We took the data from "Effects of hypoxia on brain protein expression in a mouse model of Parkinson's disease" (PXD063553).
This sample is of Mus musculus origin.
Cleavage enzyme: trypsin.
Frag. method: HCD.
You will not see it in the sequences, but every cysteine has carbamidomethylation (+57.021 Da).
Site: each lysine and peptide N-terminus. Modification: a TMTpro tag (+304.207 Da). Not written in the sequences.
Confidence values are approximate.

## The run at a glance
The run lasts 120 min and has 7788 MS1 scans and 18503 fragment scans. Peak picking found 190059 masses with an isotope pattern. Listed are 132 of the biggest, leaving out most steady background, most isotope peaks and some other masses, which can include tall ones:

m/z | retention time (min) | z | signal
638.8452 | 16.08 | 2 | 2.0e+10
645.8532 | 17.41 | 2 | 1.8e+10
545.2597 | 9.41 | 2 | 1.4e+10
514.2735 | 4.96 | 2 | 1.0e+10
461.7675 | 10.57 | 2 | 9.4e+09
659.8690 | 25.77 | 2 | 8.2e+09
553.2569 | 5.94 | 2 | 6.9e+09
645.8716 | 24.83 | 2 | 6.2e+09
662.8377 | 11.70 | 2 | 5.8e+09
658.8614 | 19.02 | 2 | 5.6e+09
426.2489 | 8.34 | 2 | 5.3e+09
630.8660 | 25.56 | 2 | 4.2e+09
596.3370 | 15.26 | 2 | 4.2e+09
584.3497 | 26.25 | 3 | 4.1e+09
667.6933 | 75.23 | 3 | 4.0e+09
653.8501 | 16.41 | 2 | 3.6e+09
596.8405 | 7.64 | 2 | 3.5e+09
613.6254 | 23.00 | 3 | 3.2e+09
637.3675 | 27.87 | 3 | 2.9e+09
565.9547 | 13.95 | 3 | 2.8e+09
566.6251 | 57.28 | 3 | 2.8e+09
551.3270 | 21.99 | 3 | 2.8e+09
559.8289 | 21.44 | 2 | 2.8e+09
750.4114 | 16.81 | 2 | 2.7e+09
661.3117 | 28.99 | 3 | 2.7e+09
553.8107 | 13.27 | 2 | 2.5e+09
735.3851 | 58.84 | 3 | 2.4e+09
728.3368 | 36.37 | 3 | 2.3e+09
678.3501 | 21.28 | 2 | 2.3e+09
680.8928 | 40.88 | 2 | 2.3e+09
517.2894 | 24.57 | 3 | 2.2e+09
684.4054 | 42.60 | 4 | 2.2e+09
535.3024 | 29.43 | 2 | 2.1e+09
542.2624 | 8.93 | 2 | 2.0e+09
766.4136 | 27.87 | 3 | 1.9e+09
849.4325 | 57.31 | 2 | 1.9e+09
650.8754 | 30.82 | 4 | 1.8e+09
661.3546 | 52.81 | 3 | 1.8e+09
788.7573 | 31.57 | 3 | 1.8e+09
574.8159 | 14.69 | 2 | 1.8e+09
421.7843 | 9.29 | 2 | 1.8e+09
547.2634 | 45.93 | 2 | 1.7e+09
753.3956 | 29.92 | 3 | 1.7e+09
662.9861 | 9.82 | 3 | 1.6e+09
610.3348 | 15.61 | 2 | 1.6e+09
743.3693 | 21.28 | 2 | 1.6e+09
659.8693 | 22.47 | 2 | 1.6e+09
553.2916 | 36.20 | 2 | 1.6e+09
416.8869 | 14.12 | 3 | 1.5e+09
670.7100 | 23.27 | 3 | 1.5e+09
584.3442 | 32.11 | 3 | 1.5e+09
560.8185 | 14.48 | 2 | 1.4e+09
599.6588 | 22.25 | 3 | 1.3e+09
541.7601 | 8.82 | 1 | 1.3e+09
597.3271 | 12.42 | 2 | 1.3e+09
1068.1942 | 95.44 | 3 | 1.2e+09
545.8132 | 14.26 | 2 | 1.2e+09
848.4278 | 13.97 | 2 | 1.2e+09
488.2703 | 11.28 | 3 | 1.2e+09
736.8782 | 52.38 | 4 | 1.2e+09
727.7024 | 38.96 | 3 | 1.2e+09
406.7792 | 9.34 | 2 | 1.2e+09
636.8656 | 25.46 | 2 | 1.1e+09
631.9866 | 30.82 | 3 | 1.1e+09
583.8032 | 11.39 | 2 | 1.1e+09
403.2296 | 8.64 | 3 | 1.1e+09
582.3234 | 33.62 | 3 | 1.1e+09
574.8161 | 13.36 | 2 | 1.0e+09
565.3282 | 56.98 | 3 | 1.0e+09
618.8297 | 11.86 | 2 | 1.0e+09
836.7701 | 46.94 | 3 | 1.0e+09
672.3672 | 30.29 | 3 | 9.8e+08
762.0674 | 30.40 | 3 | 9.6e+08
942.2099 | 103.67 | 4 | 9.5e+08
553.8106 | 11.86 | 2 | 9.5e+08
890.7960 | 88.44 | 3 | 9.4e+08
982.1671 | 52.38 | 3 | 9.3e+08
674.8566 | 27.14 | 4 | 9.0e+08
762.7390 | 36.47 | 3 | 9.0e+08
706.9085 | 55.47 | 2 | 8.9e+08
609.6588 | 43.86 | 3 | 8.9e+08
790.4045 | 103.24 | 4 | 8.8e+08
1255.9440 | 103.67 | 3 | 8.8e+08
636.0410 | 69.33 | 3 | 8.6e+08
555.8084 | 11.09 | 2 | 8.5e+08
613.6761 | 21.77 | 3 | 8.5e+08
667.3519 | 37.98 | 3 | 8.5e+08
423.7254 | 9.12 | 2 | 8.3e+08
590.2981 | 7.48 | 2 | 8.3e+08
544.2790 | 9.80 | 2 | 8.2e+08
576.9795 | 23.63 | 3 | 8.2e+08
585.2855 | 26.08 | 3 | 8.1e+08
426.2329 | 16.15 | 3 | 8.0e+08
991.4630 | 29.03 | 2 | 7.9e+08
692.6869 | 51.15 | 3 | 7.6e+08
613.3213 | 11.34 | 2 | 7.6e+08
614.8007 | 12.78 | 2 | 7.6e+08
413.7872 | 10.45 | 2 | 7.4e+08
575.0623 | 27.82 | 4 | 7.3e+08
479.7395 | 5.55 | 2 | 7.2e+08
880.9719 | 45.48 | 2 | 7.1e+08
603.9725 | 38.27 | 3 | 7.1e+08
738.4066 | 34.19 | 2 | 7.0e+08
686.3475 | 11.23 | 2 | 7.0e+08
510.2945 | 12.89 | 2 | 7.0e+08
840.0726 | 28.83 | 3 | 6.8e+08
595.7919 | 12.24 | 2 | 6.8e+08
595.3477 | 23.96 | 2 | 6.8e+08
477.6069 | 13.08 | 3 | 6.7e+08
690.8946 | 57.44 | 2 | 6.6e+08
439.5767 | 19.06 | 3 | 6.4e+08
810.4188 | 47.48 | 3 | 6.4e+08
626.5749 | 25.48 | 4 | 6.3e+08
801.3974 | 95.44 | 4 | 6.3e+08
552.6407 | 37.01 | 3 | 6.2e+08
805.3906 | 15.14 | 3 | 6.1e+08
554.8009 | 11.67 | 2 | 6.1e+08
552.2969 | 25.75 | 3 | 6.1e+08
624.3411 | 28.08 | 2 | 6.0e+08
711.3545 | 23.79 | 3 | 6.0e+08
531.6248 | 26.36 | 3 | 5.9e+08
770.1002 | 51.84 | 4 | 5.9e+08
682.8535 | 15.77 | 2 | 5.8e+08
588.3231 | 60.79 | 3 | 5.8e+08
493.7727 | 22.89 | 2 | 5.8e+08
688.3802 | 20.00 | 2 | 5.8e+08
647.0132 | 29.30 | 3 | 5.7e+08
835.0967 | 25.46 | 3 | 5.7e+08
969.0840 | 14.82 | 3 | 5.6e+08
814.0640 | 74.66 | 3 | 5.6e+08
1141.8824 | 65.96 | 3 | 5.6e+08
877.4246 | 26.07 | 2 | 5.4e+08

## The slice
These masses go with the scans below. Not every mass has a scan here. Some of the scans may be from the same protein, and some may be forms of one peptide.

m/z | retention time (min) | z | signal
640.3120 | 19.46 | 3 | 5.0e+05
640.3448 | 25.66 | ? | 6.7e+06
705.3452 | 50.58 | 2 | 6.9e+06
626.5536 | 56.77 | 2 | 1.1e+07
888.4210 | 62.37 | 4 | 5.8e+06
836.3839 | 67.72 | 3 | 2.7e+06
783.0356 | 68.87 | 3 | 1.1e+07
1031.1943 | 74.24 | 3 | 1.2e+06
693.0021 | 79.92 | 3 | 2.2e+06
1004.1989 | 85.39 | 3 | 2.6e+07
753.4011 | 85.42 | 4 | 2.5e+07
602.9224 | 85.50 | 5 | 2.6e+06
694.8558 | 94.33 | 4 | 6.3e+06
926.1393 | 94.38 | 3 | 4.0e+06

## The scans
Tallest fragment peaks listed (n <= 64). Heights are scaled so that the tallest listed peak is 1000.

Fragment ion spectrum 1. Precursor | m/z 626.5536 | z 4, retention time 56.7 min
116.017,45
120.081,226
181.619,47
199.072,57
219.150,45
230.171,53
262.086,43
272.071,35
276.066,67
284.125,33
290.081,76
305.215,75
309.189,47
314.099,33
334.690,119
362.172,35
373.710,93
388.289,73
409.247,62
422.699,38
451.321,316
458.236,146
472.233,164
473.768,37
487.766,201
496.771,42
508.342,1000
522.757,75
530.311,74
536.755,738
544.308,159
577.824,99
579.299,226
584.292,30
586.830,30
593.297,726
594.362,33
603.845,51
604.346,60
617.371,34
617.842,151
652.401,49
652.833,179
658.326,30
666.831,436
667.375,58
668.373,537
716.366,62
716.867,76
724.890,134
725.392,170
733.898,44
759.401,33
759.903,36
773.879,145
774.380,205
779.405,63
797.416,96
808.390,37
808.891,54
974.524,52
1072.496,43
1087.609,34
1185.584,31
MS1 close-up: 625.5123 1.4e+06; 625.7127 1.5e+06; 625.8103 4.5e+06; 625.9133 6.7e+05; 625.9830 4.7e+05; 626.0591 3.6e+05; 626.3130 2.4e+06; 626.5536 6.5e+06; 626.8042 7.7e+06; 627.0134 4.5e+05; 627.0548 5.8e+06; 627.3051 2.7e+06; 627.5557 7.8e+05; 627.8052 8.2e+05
Candidate sequences:
* RSS(ph)EVEIFVDCECGK (0.60)
* RS(ph)SEVEIFVDCECGK (0.40)
Too few site-determining ions to place the modification firmly.
Source protein: Tryptophan 5-hydroxylase 2 (Tph2, Q8CGV2)
Identified fragments (first sequence):
116.017,45 [?]
120.081,226 [immonium F]
181.619,47 [?]
199.072,57 [?]
219.150,45 [?]
230.171,53 [?]
262.086,43 [int(CE-CO)]
272.071,35 [int(CE-H2O)]
276.066,67 [int(DC)]
284.125,33 [?]
290.081,76 [int(CE)]
305.215,75 [cleaved tag]
309.189,47 [b3-H3PO4++]
314.099,33 [?]
334.690,119 [y3++]
362.172,35 [int(FVD)]
373.710,93 [b4-H3PO4++]
388.289,73 [?]
409.247,62 [?]
422.699,38 [b4++]
451.321,316 [y1]
458.236,146 [?]
472.233,164 [b5++]
473.768,37 [?]
487.766,201 [b6-H3PO4++]
496.771,42 [?]
508.342,1000 [y2]
522.757,75 [?]
530.311,74 [?]
536.755,738 [b6++]
544.308,159 [b7-H3PO4++]
577.824,99 [?]
579.299,226 [?]
584.292,30 [b7-H2O++]
586.830,30 [?]
593.297,726 [b7++]
594.362,33 [?]
603.845,51 [?]
604.346,60 [?]
617.371,34 [b3-H3PO4]
617.842,151 [b8-H3PO4++]
652.401,49 [?]
652.833,179 [?]
658.326,30 [?]
666.831,436 [b8++]
667.375,58 [b9-H3PO4++]
668.373,537 [y3]
716.366,62 [b9++]
716.867,76 [b9++ isotope]
724.890,134 [b10-H3PO4++]
725.392,170 [b10-H3PO4++ isotope]
733.898,44 [?]
759.401,33 [?]
759.903,36 [?]
773.879,145 [b10++]
774.380,205 [b10++ isotope]
779.405,63 [y4-H2O]
797.416,96 [y4]
808.390,37 [?]
808.891,54 [?]
974.524,52 [b6-H3PO4]
1072.496,43 [b6]
1087.609,34 [b7-H3PO4]
1185.584,31 [b7]

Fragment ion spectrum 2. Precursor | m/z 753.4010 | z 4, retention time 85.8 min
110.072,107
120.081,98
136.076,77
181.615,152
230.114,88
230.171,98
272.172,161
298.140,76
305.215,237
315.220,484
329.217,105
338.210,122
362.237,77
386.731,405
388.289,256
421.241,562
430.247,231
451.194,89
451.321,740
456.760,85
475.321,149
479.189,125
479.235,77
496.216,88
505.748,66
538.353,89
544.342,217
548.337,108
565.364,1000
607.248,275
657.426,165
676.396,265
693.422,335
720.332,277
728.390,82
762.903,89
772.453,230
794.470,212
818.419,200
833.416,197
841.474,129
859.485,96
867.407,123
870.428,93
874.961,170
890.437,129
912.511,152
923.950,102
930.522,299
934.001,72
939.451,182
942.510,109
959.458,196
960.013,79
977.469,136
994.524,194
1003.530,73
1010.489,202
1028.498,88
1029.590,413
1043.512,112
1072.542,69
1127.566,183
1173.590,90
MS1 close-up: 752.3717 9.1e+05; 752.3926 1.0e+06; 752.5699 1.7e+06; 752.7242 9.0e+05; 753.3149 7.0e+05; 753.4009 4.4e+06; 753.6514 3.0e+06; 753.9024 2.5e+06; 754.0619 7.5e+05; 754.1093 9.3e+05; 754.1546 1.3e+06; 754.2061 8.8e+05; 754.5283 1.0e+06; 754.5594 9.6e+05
Candidate sequences:
* GLS(ph)LDSAVPEDHQLLGSLTQNK (0.99)
Source protein: Tryptophan 5-hydroxylase 2 (Tph2, Q8CGV2)
Identified fragments:
110.072,107 [immonium H]
120.081,98 [?]
136.076,77 [?]
181.615,152 [?]
230.114,88 [int(TQ)]
230.171,98 [?]
272.172,161 [?]
298.140,76 [?]
305.215,237 [cleaved tag]
315.220,484 [?]
329.217,105 [?]
338.210,122 [?]
362.237,77 [b1]
386.731,405 [?]
388.289,256 [?]
421.241,562 [?]
430.247,231 [?]
451.194,89 [?]
451.321,740 [y1]
456.760,85 [?]
475.321,149 [b2]
479.189,125 [int(PEDH)]
479.235,77 [?]
496.216,88 [?]
505.748,66 [?]
538.353,89 [?]
544.342,217 [b3-H3PO4]
548.337,108 [y2-NH3]
565.364,1000 [y2]
607.248,275 [int(PEDHQ)]
657.426,165 [b4-H3PO4]
676.396,265 [y3-NH3]
693.422,335 [y3]
720.332,277 [int(PEDHQL)]
728.390,82 [?]
762.903,89 [?]
772.453,230 [b5-H3PO4]
794.470,212 [y4]
818.419,200 [b13-H3PO4++]
833.416,197 [?]
841.474,129 [?]
859.485,96 [b6-H3PO4]
867.407,123 [b13++]
870.428,93 [b5]
874.961,170 [b14-H3PO4++]
890.437,129 [?]
912.511,152 [?]
923.950,102 [b14++]
930.522,299 [b7-H3PO4]
934.001,72 [y14-NH3++]
939.451,182 [b6-H2O]
942.510,109 [y14++]
959.458,196 [?]
960.013,79 [b16-H3PO4++]
977.469,136 [?]
994.524,194 [?]
1003.530,73 [b17-H3PO4++]
1010.489,202 [b7-H2O]
1028.498,88 [b7]
1029.590,413 [b8-H3PO4]
1043.512,112 [b17-H2O++]
1072.542,69 [?]
1127.566,183 [b8]
1173.590,90 [?]

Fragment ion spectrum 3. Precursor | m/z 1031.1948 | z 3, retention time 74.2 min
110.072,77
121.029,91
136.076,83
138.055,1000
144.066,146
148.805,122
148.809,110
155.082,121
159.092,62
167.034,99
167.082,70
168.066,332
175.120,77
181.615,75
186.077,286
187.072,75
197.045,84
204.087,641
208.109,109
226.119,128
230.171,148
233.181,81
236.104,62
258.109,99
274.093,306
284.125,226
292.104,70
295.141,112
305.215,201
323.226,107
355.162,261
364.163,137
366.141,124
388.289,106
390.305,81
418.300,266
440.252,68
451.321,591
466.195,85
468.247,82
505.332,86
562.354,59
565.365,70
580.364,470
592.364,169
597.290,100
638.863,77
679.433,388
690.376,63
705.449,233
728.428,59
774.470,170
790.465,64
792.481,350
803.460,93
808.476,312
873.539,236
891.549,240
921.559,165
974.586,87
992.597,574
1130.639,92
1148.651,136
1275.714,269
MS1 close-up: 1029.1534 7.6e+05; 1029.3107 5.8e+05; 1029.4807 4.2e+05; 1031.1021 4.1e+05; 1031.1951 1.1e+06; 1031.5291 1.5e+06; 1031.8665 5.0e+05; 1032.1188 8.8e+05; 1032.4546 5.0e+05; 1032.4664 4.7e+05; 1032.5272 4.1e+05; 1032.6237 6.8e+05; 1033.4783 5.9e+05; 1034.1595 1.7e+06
Candidate sequences:
* ISSLSVT(ph)SSPQSEEPGEALEVEK (0.55)
* ISSLSVTSS(ph)PQSEEPGEALEVEK (0.25)
* ISSLSVTS(ph)SPQSEEPGEALEVEK (0.15)
Too few site-determining ions to place the modification firmly.
Source protein: Protein prune homolog 2 (Prune2, Q52KR3)
Identified fragments (first sequence):
110.072,77 [?]
121.029,91 [?]
136.076,83 [?]
138.055,1000 [?]
144.066,146 [?]
148.805,122 [?]
148.809,110 [?]
155.082,121 [int(PG)]
159.092,62 [?]
167.034,99 [?]
167.082,70 [?]
168.066,332 [?]
175.120,77 [?]
181.615,75 [?]
186.077,286 [?]
187.072,75 [int(GE)]
197.045,84 [?]
204.087,641 [?]
208.109,109 [?]
226.119,128 [int(PQ)]
230.171,148 [?]
233.181,81 [?]
236.104,62 [?]
258.109,99 [int(GEA)]
274.093,306 [?]
284.125,226 [int(EPG)]
292.104,70 [?]
295.141,112 [?]
305.215,201 [cleaved tag]
323.226,107 [?]
355.162,261 [int(PGEA)]
364.163,137 [?]
366.141,124 [?]
388.289,106 [?]
390.305,81 [a1]
418.300,266 [b1]
440.252,68 [?]
451.321,591 [y1]
466.195,85 [?]
468.247,82 [int(PGEAL)]
505.332,86 [b2]
562.354,59 [y2-H2O]
565.365,70 [?]
580.364,470 [y2]
592.364,169 [b3]
597.290,100 [int(PGEALE)]
638.863,77 [?]
679.433,388 [y3]
690.376,63 [?]
705.449,233 [b4]
728.428,59 [?]
774.470,170 [b5-H2O]
790.465,64 [y4-H2O]
792.481,350 [b5]
803.460,93 [?]
808.476,312 [y4]
873.539,236 [b6-H2O]
891.549,240 [b6]
921.559,165 [y5]
974.586,87 [b7-H3PO4]
992.597,574 [y6]
1130.639,92 [?]
1148.651,136 [b9-H3PO4]
1275.714,269 [y9]

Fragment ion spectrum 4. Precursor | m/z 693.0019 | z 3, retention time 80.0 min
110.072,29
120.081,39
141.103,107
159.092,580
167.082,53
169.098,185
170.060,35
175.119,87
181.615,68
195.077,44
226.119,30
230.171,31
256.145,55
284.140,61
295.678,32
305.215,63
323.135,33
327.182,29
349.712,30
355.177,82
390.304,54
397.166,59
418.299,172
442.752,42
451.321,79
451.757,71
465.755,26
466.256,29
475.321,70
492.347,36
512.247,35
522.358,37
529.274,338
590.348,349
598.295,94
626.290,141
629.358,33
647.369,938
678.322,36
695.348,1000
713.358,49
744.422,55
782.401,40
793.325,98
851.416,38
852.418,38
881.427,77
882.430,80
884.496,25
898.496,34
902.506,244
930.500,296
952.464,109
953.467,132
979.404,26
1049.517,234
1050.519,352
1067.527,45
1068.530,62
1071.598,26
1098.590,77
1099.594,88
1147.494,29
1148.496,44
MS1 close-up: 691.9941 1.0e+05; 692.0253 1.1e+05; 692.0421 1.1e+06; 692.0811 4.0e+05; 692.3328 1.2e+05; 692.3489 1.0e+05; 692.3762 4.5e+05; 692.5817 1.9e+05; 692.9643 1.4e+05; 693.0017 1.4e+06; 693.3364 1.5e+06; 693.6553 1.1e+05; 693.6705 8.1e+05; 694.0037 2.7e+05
Candidate sequences:
* LGDGPWPAWPS(ph)PQER (0.99)
Source protein: non-specific serine/threonine protein kinase (Lmtk3, A0A3B2WCD2)
Identified fragments:
110.072,29 [?]
120.081,39 [?]
141.103,107 [int(PA-CO)]
159.092,580 [immonium W]
167.082,53 [?]
169.098,185 [int(PA)]
170.060,35 [?]
175.119,87 [y1]
181.615,68 [?]
195.077,44 [?]
226.119,30 [int(PQ)]
230.171,31 [?]
256.145,55 [int(PW-CO)]
284.140,61 [int(PW)]
295.678,32 [?]
305.215,63 [cleaved tag]
323.135,33 [?]
327.182,29 [?]
349.712,30 [?]
355.177,82 [int(WPA)]
390.304,54 [a1]
397.166,59 [y6++]
418.299,172 [b1]
442.752,42 [?]
451.321,79 [?]
451.757,71 [?]
465.755,26 [?]
466.256,29 [?]
475.321,70 [b2]
492.347,36 [?]
512.247,35 [y4-NH3]
522.358,37 [?]
529.274,338 [y4]
590.348,349 [b3]
598.295,94 [y5-H3PO4]
626.290,141 [?]
629.358,33 [b4-H2O]
647.369,938 [b4]
678.322,36 [?]
695.348,1000 [y6-H3PO4]
713.358,49 [?]
744.422,55 [b5]
782.401,40 [?]
793.325,98 [y6]
851.416,38 [?]
852.418,38 [?]
881.427,77 [y7-H3PO4]
882.430,80 [y7-H3PO4 isotope]
884.496,25 [?]
898.496,34 [?]
902.506,244 [a6]
930.500,296 [b6]
952.464,109 [y8-H3PO4]
953.467,132 [y8-H3PO4 isotope]
979.404,26 [y7]
1049.517,234 [y9-H3PO4]
1050.519,352 [?]
1067.527,45 [?]
1068.530,62 [?]
1071.598,26 [?]
1098.590,77 [b8]
1099.594,88 [b8 isotope]
1147.494,29 [y9]
1148.496,44 [?]

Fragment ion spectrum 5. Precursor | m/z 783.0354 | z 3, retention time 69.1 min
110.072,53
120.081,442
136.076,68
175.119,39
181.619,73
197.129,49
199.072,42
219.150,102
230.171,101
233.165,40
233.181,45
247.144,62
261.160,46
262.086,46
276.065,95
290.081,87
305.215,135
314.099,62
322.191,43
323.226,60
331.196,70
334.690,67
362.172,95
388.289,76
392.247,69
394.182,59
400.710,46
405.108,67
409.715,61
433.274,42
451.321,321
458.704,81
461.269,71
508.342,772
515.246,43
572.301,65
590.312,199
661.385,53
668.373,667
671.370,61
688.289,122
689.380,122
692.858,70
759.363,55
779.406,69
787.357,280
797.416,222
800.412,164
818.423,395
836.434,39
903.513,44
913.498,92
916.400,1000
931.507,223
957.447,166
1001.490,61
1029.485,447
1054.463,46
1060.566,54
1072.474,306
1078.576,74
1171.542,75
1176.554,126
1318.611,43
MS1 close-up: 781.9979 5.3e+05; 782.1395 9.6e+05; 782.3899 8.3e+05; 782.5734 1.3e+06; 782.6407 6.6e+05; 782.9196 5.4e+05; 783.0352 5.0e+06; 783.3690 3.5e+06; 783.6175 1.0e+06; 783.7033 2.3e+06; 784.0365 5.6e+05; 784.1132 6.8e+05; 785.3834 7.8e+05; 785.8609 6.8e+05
Candidate sequences:
* SS(ph)EVEIFVDCECGK (0.95)
Source protein: Tryptophan 5-hydroxylase 2 (Tph2, Q8CGV2)
Identified fragments:
110.072,53 [?]
120.081,442 [immonium F]
136.076,68 [?]
175.119,39 [?]
181.619,73 [?]
197.129,49 [?]
199.072,42 [?]
219.150,102 [int(FV-CO)]
230.171,101 [?]
233.165,40 [int(IF-CO)]
233.181,45 [?]
247.144,62 [int(FV)]
261.160,46 [int(IF)]
262.086,46 [int(CE-CO)]
276.065,95 [int(DC)]
290.081,87 [int(CE)]
305.215,135 [cleaved tag]
314.099,62 [?]
322.191,43 [?]
323.226,60 [?]
331.196,70 [?]
334.690,67 [y3++]
362.172,95 [int(FVD)]
388.289,76 [?]
392.247,69 [b1]
394.182,59 [?]
400.710,46 [?]
405.108,67 [int(DCE)]
409.715,61 [?]
433.274,42 [?]
451.321,321 [y1]
458.704,81 [?]
461.269,71 [b2-H3PO4]
508.342,772 [y2]
515.246,43 [?]
572.301,65 [?]
590.312,199 [b3-H3PO4]
661.385,53 [?]
668.373,667 [y3]
671.370,61 [?]
688.289,122 [b3]
689.380,122 [b4-H3PO4]
692.858,70 [?]
759.363,55 [a4]
779.406,69 [y4-H2O]
787.357,280 [b4]
797.416,222 [y4]
800.412,164 [?]
818.423,395 [b5-H3PO4]
836.434,39 [?]
903.513,44 [?]
913.498,92 [?]
916.400,1000 [b5]
931.507,223 [b6-H3PO4]
957.447,166 [y5]
1001.490,61 [a6]
1029.485,447 [b6]
1054.463,46 [y6-H2O]
1060.566,54 [?]
1072.474,306 [y6]
1078.576,74 [b7-H3PO4]
1171.542,75 [y7]
1176.554,126 [b7]
1318.611,43 [y8]

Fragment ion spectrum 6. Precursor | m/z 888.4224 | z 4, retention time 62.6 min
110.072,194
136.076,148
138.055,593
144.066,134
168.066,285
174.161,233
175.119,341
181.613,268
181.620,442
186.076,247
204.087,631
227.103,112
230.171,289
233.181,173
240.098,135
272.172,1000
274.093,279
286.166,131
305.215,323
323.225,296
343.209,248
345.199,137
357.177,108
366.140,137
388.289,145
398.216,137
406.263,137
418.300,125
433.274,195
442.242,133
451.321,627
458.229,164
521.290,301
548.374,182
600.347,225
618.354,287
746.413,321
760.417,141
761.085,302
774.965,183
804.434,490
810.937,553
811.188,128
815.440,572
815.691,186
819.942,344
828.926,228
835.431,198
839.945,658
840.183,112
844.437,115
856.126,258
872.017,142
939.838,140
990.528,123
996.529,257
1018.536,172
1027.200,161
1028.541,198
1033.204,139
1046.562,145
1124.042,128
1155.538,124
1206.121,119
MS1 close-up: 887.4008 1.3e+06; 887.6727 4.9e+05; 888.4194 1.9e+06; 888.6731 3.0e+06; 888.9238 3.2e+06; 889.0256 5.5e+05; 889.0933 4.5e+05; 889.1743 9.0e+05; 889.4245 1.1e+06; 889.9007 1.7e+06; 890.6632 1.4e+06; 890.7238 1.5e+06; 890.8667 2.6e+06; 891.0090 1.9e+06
Candidate sequences:
* QGQAGLDAVPTQAATHDNEWEM(ox)LS(ph)PQLSR (0.55)
* none of these (0.45)
Source protein: Protein prune homolog 2 (Prune2, Q52KR3), if the peptide is right
Identified fragments:
110.072,194 [immonium H]
136.076,148 [?]
138.055,593 [?]
144.066,134 [?]
168.066,285 [?]
174.161,233 [?]
175.119,341 [y1]
181.613,268 [?]
181.620,442 [?]
186.076,247 [?]
204.087,631 [?]
227.103,112 [?]
230.171,289 [?]
233.181,173 [?]
240.098,135 [?]
272.172,1000 [?]
274.093,279 [?]
286.166,131 [?]
305.215,323 [cleaved tag]
323.225,296 [?]
343.209,248 [?]
345.199,137 [?]
357.177,108 [?]
366.140,137 [?]
388.289,145 [?]
398.216,137 [?]
406.263,137 [?]
418.300,125 [?]
433.274,195 [b1]
442.242,133 [?]
451.321,627 [?]
458.229,164 [?]
521.290,301 [?]
548.374,182 [?]
600.347,225 [y5]
618.354,287 [b3]
746.413,321 [b5]
760.417,141 [?]
761.085,302 [?]
774.965,183 [?]
804.434,490 [?]
810.937,553 [?]
811.188,128 [?]
815.440,572 [?]
815.691,186 [?]
819.942,344 [?]
828.926,228 [?]
835.431,198 [?]
839.945,658 [?]
840.183,112 [?]
844.437,115 [?]
856.126,258 [?]
872.017,142 [?]
939.838,140 [?]
990.528,123 [?]
996.529,257 [?]
1018.536,172 [?]
1027.200,161 [?]
1028.541,198 [b8-NH3]
1033.204,139 [?]
1046.562,145 [?]
1124.042,128 [?]
1155.538,124 [?]
1206.121,119 [?]

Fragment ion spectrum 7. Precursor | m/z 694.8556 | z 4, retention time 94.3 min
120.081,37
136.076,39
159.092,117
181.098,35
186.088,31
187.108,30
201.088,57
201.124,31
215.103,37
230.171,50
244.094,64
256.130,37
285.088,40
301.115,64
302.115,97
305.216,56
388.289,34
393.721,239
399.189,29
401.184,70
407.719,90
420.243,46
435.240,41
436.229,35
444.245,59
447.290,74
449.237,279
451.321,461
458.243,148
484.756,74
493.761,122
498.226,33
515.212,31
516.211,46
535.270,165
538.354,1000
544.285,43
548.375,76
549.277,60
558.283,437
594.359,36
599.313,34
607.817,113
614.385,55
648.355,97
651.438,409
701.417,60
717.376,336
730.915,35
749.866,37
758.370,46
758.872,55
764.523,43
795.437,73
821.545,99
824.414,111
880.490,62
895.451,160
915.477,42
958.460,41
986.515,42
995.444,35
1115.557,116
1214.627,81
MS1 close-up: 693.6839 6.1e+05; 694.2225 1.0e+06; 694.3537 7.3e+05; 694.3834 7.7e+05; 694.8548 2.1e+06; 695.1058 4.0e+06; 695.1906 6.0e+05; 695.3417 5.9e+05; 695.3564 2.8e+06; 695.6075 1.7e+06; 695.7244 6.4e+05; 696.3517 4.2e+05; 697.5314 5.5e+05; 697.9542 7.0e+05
Candidate sequences:
* DDLS(ph)PTAEVWDVDQGLISK (0.99)
Source protein: Striatin-3 (Strn3, Q9ERG2)
Identified fragments:
120.081,37 [?]
136.076,39 [?]
159.092,117 [immonium W]
181.098,35 [?]
186.088,31 [int(QG)]
187.108,30 [int(DV-CO)]
201.088,57 [int(AE)]
201.124,31 [int(IS)]
215.103,37 [int(DV)]
230.171,50 [?]
244.094,64 [int(DQ)]
256.130,37 [?]
285.088,40 [?]
301.115,64 [int(DQG)]
302.115,97 [int(WD)]
305.216,56 [cleaved tag]
388.289,34 [?]
393.721,239 [?]
399.189,29 [int(PTAE)]
401.184,70 [int(VWD)]
407.719,90 [?]
420.243,46 [b1]
435.240,41 [?]
436.229,35 [?]
444.245,59 [?]
447.290,74 [?]
449.237,279 [?]
451.321,461 [y1]
458.243,148 [?]
484.756,74 [?]
493.761,122 [?]
498.226,33 [?]
515.212,31 [?]
516.211,46 [int(WDVD)]
535.270,165 [b2]
538.354,1000 [y2]
544.285,43 [?]
548.375,76 [?]
549.277,60 [?]
558.283,437 [?]
594.359,36 [?]
599.313,34 [?]
607.817,113 [?]
614.385,55 [?]
648.355,97 [b3]
651.438,409 [y3]
701.417,60 [?]
717.376,336 [b4-H3PO4]
730.915,35 [?]
749.866,37 [?]
758.370,46 [?]
758.872,55 [?]
764.523,43 [y4]
795.437,73 [?]
821.545,99 [y5]
824.414,111 [?]
880.490,62 [?]
895.451,160 [?]
915.477,42 [b6-H3PO4]
958.460,41 [?]
986.515,42 [b7-H3PO4]
995.444,35 [b6-H2O]
1115.557,116 [b8-H3PO4]
1214.627,81 [b9-H3PO4]

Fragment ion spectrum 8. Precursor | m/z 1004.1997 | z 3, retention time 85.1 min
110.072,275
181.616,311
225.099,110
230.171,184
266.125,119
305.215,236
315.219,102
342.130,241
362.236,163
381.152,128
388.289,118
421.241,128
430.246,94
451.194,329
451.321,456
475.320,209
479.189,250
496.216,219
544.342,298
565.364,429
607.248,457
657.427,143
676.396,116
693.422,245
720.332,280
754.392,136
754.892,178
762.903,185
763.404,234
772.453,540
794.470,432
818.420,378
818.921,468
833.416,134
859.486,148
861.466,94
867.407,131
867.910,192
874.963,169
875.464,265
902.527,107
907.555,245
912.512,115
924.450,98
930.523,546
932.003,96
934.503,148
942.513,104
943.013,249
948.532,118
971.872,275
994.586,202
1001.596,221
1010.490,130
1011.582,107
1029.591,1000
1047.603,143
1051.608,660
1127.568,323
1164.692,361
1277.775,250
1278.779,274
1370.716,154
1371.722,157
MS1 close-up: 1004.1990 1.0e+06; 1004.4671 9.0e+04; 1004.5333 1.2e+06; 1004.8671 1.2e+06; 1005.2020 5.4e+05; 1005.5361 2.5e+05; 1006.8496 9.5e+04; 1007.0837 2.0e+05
The same neutral mass as scan 2, at another charge. Recurring here: scan 2's b2, b8, b13++, y1, y2, y3, y4 and y14++.
Candidate sequences:
* GLS(ph)LDSAVPEDHQLLGSLTQNK (0.99)
Source protein: Tryptophan 5-hydroxylase 2 (Tph2, Q8CGV2)
Identified fragments:
110.072,275 [immonium H]
181.616,311 [?]
225.099,110 [?]
230.171,184 [?]
266.125,119 [int(HQ)]
305.215,236 [cleaved tag]
315.219,102 [?]
342.130,241 [int(PED)]
362.236,163 [b1]
381.152,128 [int(DHQ)]
388.289,118 [?]
421.241,128 [?]
430.246,94 [?]
451.194,329 [?]
451.321,456 [y1]
475.320,209 [b2]
479.189,250 [int(PEDH)]
496.216,219 [?]
544.342,298 [b3-H3PO4]
565.364,429 [y2]
607.248,457 [int(PEDHQ)]
657.427,143 [b4-H3PO4]
676.396,116 [y3-NH3]
693.422,245 [y3]
720.332,280 [int(PEDHQL)]
754.392,136 [b12-H3PO4++]
754.892,178 [b12-H3PO4++ isotope]
762.903,185 [?]
763.404,234 [?]
772.453,540 [b5-H3PO4]
794.470,432 [y4]
818.420,378 [b13-H3PO4++]
818.921,468 [b13-H3PO4++ isotope]
833.416,134 [?]
859.486,148 [b6-H3PO4]
861.466,94 [?]
867.407,131 [b13++]
867.910,192 [b13++ isotope]
874.963,169 [b14-H3PO4++]
875.464,265 [b14-H3PO4++ isotope]
902.527,107 [?]
907.555,245 [y5]
912.512,115 [?]
924.450,98 [?]
930.523,546 [b7-H3PO4]
932.003,96 [?]
934.503,148 [?]
942.513,104 [y14++]
943.013,249 [?]
948.532,118 [?]
971.872,275 [?]
994.586,202 [y6]
1001.596,221 [?]
1010.490,130 [b7-H2O]
1011.582,107 [?]
1029.591,1000 [b8-H3PO4]
1047.603,143 [?]
1051.608,660 [y7]
1127.568,323 [b8]
1164.692,361 [y8]
1277.775,250 [y9]
1278.779,274 [y9 isotope]
1370.716,154 [b11-H3PO4]
1371.722,157 [b11-H3PO4 isotope]

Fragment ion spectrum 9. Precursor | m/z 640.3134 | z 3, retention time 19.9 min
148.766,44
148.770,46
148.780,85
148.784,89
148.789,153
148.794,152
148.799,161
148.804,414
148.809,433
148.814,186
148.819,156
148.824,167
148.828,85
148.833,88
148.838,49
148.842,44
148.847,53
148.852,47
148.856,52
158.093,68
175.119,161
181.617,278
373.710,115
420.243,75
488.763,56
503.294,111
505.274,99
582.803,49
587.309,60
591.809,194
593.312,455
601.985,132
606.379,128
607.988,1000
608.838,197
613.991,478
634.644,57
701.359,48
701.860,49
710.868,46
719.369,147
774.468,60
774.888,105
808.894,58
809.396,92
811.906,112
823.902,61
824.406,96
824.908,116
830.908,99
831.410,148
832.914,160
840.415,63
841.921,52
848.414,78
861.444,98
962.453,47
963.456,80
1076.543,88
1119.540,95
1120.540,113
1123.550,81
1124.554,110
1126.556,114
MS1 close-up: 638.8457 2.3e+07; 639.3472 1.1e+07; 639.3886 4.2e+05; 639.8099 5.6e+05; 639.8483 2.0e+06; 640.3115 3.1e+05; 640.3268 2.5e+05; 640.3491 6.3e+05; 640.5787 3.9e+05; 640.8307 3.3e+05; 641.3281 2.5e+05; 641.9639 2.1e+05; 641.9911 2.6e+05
Candidate sequences:
* DRTS(ph)LNESEATGVR (0.65)
* DRT(ph)SLNESEATGVR (0.20)
Too few site-determining ions to place the modification firmly.
Source protein: StAR-related lipid transfer protein 13 (Stard13, Q923Q2)
Identified fragments (first sequence):
148.766,44 [?]
148.770,46 [?]
148.780,85 [?]
148.784,89 [?]
148.789,153 [?]
148.794,152 [?]
148.799,161 [?]
148.804,414 [?]
148.809,433 [?]
148.814,186 [?]
148.819,156 [?]
148.824,167 [?]
148.828,85 [?]
148.833,88 [?]
148.838,49 [?]
148.842,44 [?]
148.847,53 [?]
148.852,47 [?]
148.856,52 [?]
158.093,68 [y1-NH3]
175.119,161 [y1]
181.617,278 [?]
373.710,115 [b4-H3PO4++]
420.243,75 [b1]
488.763,56 [?]
503.294,111 [y5]
505.274,99 [?]
582.803,49 [?]
587.309,60 [?]
591.809,194 [?]
593.312,455 [?]
601.985,132 [?]
606.379,128 [?]
607.988,1000 [?]
608.838,197 [?]
613.991,478 [?]
634.644,57 [?]
701.359,48 [y7-H2O]
701.860,49 [?]
710.868,46 [?]
719.369,147 [y7]
774.468,60 [?]
774.888,105 [?]
808.894,58 [?]
809.396,92 [?]
811.906,112 [?]
823.902,61 [?]
824.406,96 [?]
824.908,116 [?]
830.908,99 [?]
831.410,148 [?]
832.914,160 [?]
840.415,63 [?]
841.921,52 [?]
848.414,78 [y8]
861.444,98 [?]
962.453,47 [y9]
963.456,80 [?]
1076.543,88 [?]
1119.540,95 [?]
1120.540,113 [?]
1123.550,81 [?]
1124.554,110 [?]
1126.556,114 [?]

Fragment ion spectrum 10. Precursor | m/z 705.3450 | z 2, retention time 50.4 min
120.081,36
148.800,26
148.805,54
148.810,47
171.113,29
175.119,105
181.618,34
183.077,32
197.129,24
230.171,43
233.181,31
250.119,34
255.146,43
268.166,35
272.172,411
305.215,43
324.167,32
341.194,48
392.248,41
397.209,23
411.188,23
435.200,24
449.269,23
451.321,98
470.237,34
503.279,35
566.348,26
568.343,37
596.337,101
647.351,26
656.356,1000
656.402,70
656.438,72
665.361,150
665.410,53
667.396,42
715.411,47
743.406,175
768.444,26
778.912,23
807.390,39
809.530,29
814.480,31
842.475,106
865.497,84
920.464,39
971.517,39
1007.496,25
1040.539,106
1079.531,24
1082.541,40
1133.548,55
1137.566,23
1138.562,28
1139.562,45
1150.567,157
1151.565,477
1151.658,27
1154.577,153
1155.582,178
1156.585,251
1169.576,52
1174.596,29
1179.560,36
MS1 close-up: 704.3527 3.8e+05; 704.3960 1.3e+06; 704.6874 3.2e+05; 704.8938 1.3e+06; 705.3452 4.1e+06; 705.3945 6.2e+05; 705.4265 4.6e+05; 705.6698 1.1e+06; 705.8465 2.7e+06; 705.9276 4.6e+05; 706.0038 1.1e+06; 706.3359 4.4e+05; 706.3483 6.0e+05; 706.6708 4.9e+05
Candidate sequences:
* SGFFVES(ph)PR (0.99)
Source protein: Potassium voltage-gated channel subfamily B member 1 (Kcnb1, Q03717)
Identified fragments:
120.081,36 [immonium F]
148.800,26 [?]
148.805,54 [?]
148.810,47 [?]
171.113,29 [?]
175.119,105 [y1]
181.618,34 [?]
183.077,32 [?]
197.129,24 [?]
230.171,43 [?]
233.181,31 [?]
250.119,34 [?]
255.146,43 [y2-NH3]
268.166,35 [?]
272.172,411 [y2]
305.215,43 [cleaved tag]
324.167,32 [?]
341.194,48 [y3-H3PO4]
392.248,41 [b1]
397.209,23 [?]
411.188,23 [?]
435.200,24 [?]
449.269,23 [b2]
451.321,98 [?]
470.237,34 [y4-H3PO4]
503.279,35 [?]
566.348,26 [?]
568.343,37 [a3]
596.337,101 [b3]
647.351,26 [?]
656.356,1000 [precursor-H3PO4++]
656.402,70 [?]
656.438,72 [?]
665.361,150 [?]
665.410,53 [?]
667.396,42 [?]
715.411,47 [a4]
743.406,175 [b4]
768.444,26 [?]
778.912,23 [?]
807.390,39 [?]
809.530,29 [?]
814.480,31 [a5]
842.475,106 [b5]
865.497,84 [?]
920.464,39 [y8-H3PO4]
971.517,39 [b6]
1007.496,25 [?]
1040.539,106 [b7-H3PO4]
1079.531,24 [?]
1082.541,40 [?]
1133.548,55 [?]
1137.566,23 [?]
1138.562,28 [?]
1139.562,45 [?]
1150.567,157 [?]
1151.565,477 [?]
1151.658,27 [?]
1154.577,153 [?]
1155.582,178 [?]
1156.585,251 [?]
1169.576,52 [?]
1174.596,29 [?]
1179.560,36 [?]

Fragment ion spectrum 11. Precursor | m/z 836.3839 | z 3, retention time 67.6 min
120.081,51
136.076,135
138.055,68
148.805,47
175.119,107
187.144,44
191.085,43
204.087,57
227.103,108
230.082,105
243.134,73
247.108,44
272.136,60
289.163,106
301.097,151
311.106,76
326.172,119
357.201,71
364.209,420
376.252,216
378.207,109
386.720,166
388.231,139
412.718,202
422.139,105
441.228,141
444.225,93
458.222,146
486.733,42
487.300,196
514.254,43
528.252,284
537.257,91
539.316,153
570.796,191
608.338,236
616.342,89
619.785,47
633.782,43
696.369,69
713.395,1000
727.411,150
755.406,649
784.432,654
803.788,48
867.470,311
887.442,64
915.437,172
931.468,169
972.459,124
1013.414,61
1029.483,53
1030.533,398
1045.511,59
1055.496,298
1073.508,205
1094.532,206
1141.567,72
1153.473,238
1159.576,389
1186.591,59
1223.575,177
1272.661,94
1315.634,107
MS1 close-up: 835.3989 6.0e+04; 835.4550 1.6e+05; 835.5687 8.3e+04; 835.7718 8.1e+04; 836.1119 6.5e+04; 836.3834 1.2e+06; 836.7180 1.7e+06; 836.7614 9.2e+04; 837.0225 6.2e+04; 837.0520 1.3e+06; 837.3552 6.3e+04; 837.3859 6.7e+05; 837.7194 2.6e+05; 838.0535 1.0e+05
Candidate sequences:
* AYS(ph)FCGTIEYM(ox)APEVVNR (0.99)
Source protein: Ribosomal protein S6 kinase alpha-2 (Rps6ka2, Q9WUT3)
Identified fragments:
120.081,51 [immonium F]
136.076,135 [immonium Y]
138.055,68 [?]
148.805,47 [?]
175.119,107 [y1]
187.144,44 [?]
191.085,43 [?]
204.087,57 [?]
227.103,108 [int(PE)]
230.082,105 [?]
243.134,73 [int(IE)]
247.108,44 [?]
272.136,60 [y2-NH3]
289.163,106 [y2]
301.097,151 [?]
311.106,76 [int(YM(ox))]
326.172,119 [int(PEV)]
357.201,71 [y6++]
364.209,420 [?]
376.252,216 [b1]
378.207,109 [?]
386.720,166 [?]
388.231,139 [y3]
412.718,202 [?]
422.139,105 [?]
441.228,141 [?]
444.225,93 [?]
458.222,146 [?]
486.733,42 [?]
487.300,196 [y4]
514.254,43 [?]
528.252,284 [?]
537.257,91 [?]
539.316,153 [b2]
570.796,191 [?]
608.338,236 [b3-H3PO4]
616.342,89 [y5]
619.785,47 [?]
633.782,43 [?]
696.369,69 [y6-NH3]
713.395,1000 [y6]
727.411,150 [?]
755.406,649 [b4-H3PO4]
784.432,654 [y7]
803.788,48 [?]
867.470,311 [y8-CH4SO]
887.442,64 [?]
915.437,172 [b5-H3PO4]
931.468,169 [y8]
972.459,124 [b6-H3PO4]
1013.414,61 [b5]
1029.483,53 [?]
1030.533,398 [y9-CH4SO]
1045.511,59 [?]
1055.496,298 [?]
1073.508,205 [b7-H3PO4]
1094.532,206 [y9]
1141.567,72 [?]
1153.473,238 [b7-H2O]
1159.576,389 [y10-CH4SO]
1186.591,59 [b8-H3PO4]
1223.575,177 [y10]
1272.661,94 [y11-CH4SO]
1315.634,107 [b9-H3PO4]

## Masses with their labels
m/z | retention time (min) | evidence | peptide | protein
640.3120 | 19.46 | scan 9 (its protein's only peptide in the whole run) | DRTS(ph)LNESEATGVR (site uncertain) | Stard13 (rests on one peptide)
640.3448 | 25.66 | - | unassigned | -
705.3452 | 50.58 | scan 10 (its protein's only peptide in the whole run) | SGFFVES(ph)PR | Kcnb1 (rests on one peptide)
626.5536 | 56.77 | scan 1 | RSS(ph)EVEIFVDCECGK (site uncertain) | Tph2
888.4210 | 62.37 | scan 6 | QGQAGLDAVPTQAATHDNEWEM(ox)LS(ph)PQLSR (uncertain) | Prune2, if the peptide is right
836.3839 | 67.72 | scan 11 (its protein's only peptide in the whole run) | AYS(ph)FCGTIEYM(ox)APEVVNR | Rps6ka2 (rests on one peptide)
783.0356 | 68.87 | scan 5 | SS(ph)EVEIFVDCECGK | Tph2
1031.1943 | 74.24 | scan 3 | ISSLSVT(ph)SSPQSEEPGEALEVEK (site uncertain) | Prune2
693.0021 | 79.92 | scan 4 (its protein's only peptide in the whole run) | LGDGPWPAWPS(ph)PQER | Lmtk3 (rests on one peptide)
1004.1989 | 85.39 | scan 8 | GLS(ph)LDSAVPEDHQLLGSLTQNK | Tph2
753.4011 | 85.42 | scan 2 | GLS(ph)LDSAVPEDHQLLGSLTQNK | Tph2
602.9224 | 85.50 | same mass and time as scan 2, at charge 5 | GLS(ph)LDSAVPEDHQLLGSLTQNK | Tph2
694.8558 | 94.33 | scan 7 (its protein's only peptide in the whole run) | DDLS(ph)PTAEVWDVDQGLISK | Strn3 (rests on one peptide)
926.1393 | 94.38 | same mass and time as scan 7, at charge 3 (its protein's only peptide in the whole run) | DDLS(ph)PTAEVWDVDQGLISK | Strn3 (rests on one peptide)

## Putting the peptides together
- Scans 1, 2, 5 and 8: 3 peptides of Tryptophan 5-hydroxylase 2 (Tph2, Q8CGV2). These scans cover residues 17-38 and 100-114 of its 488 residues.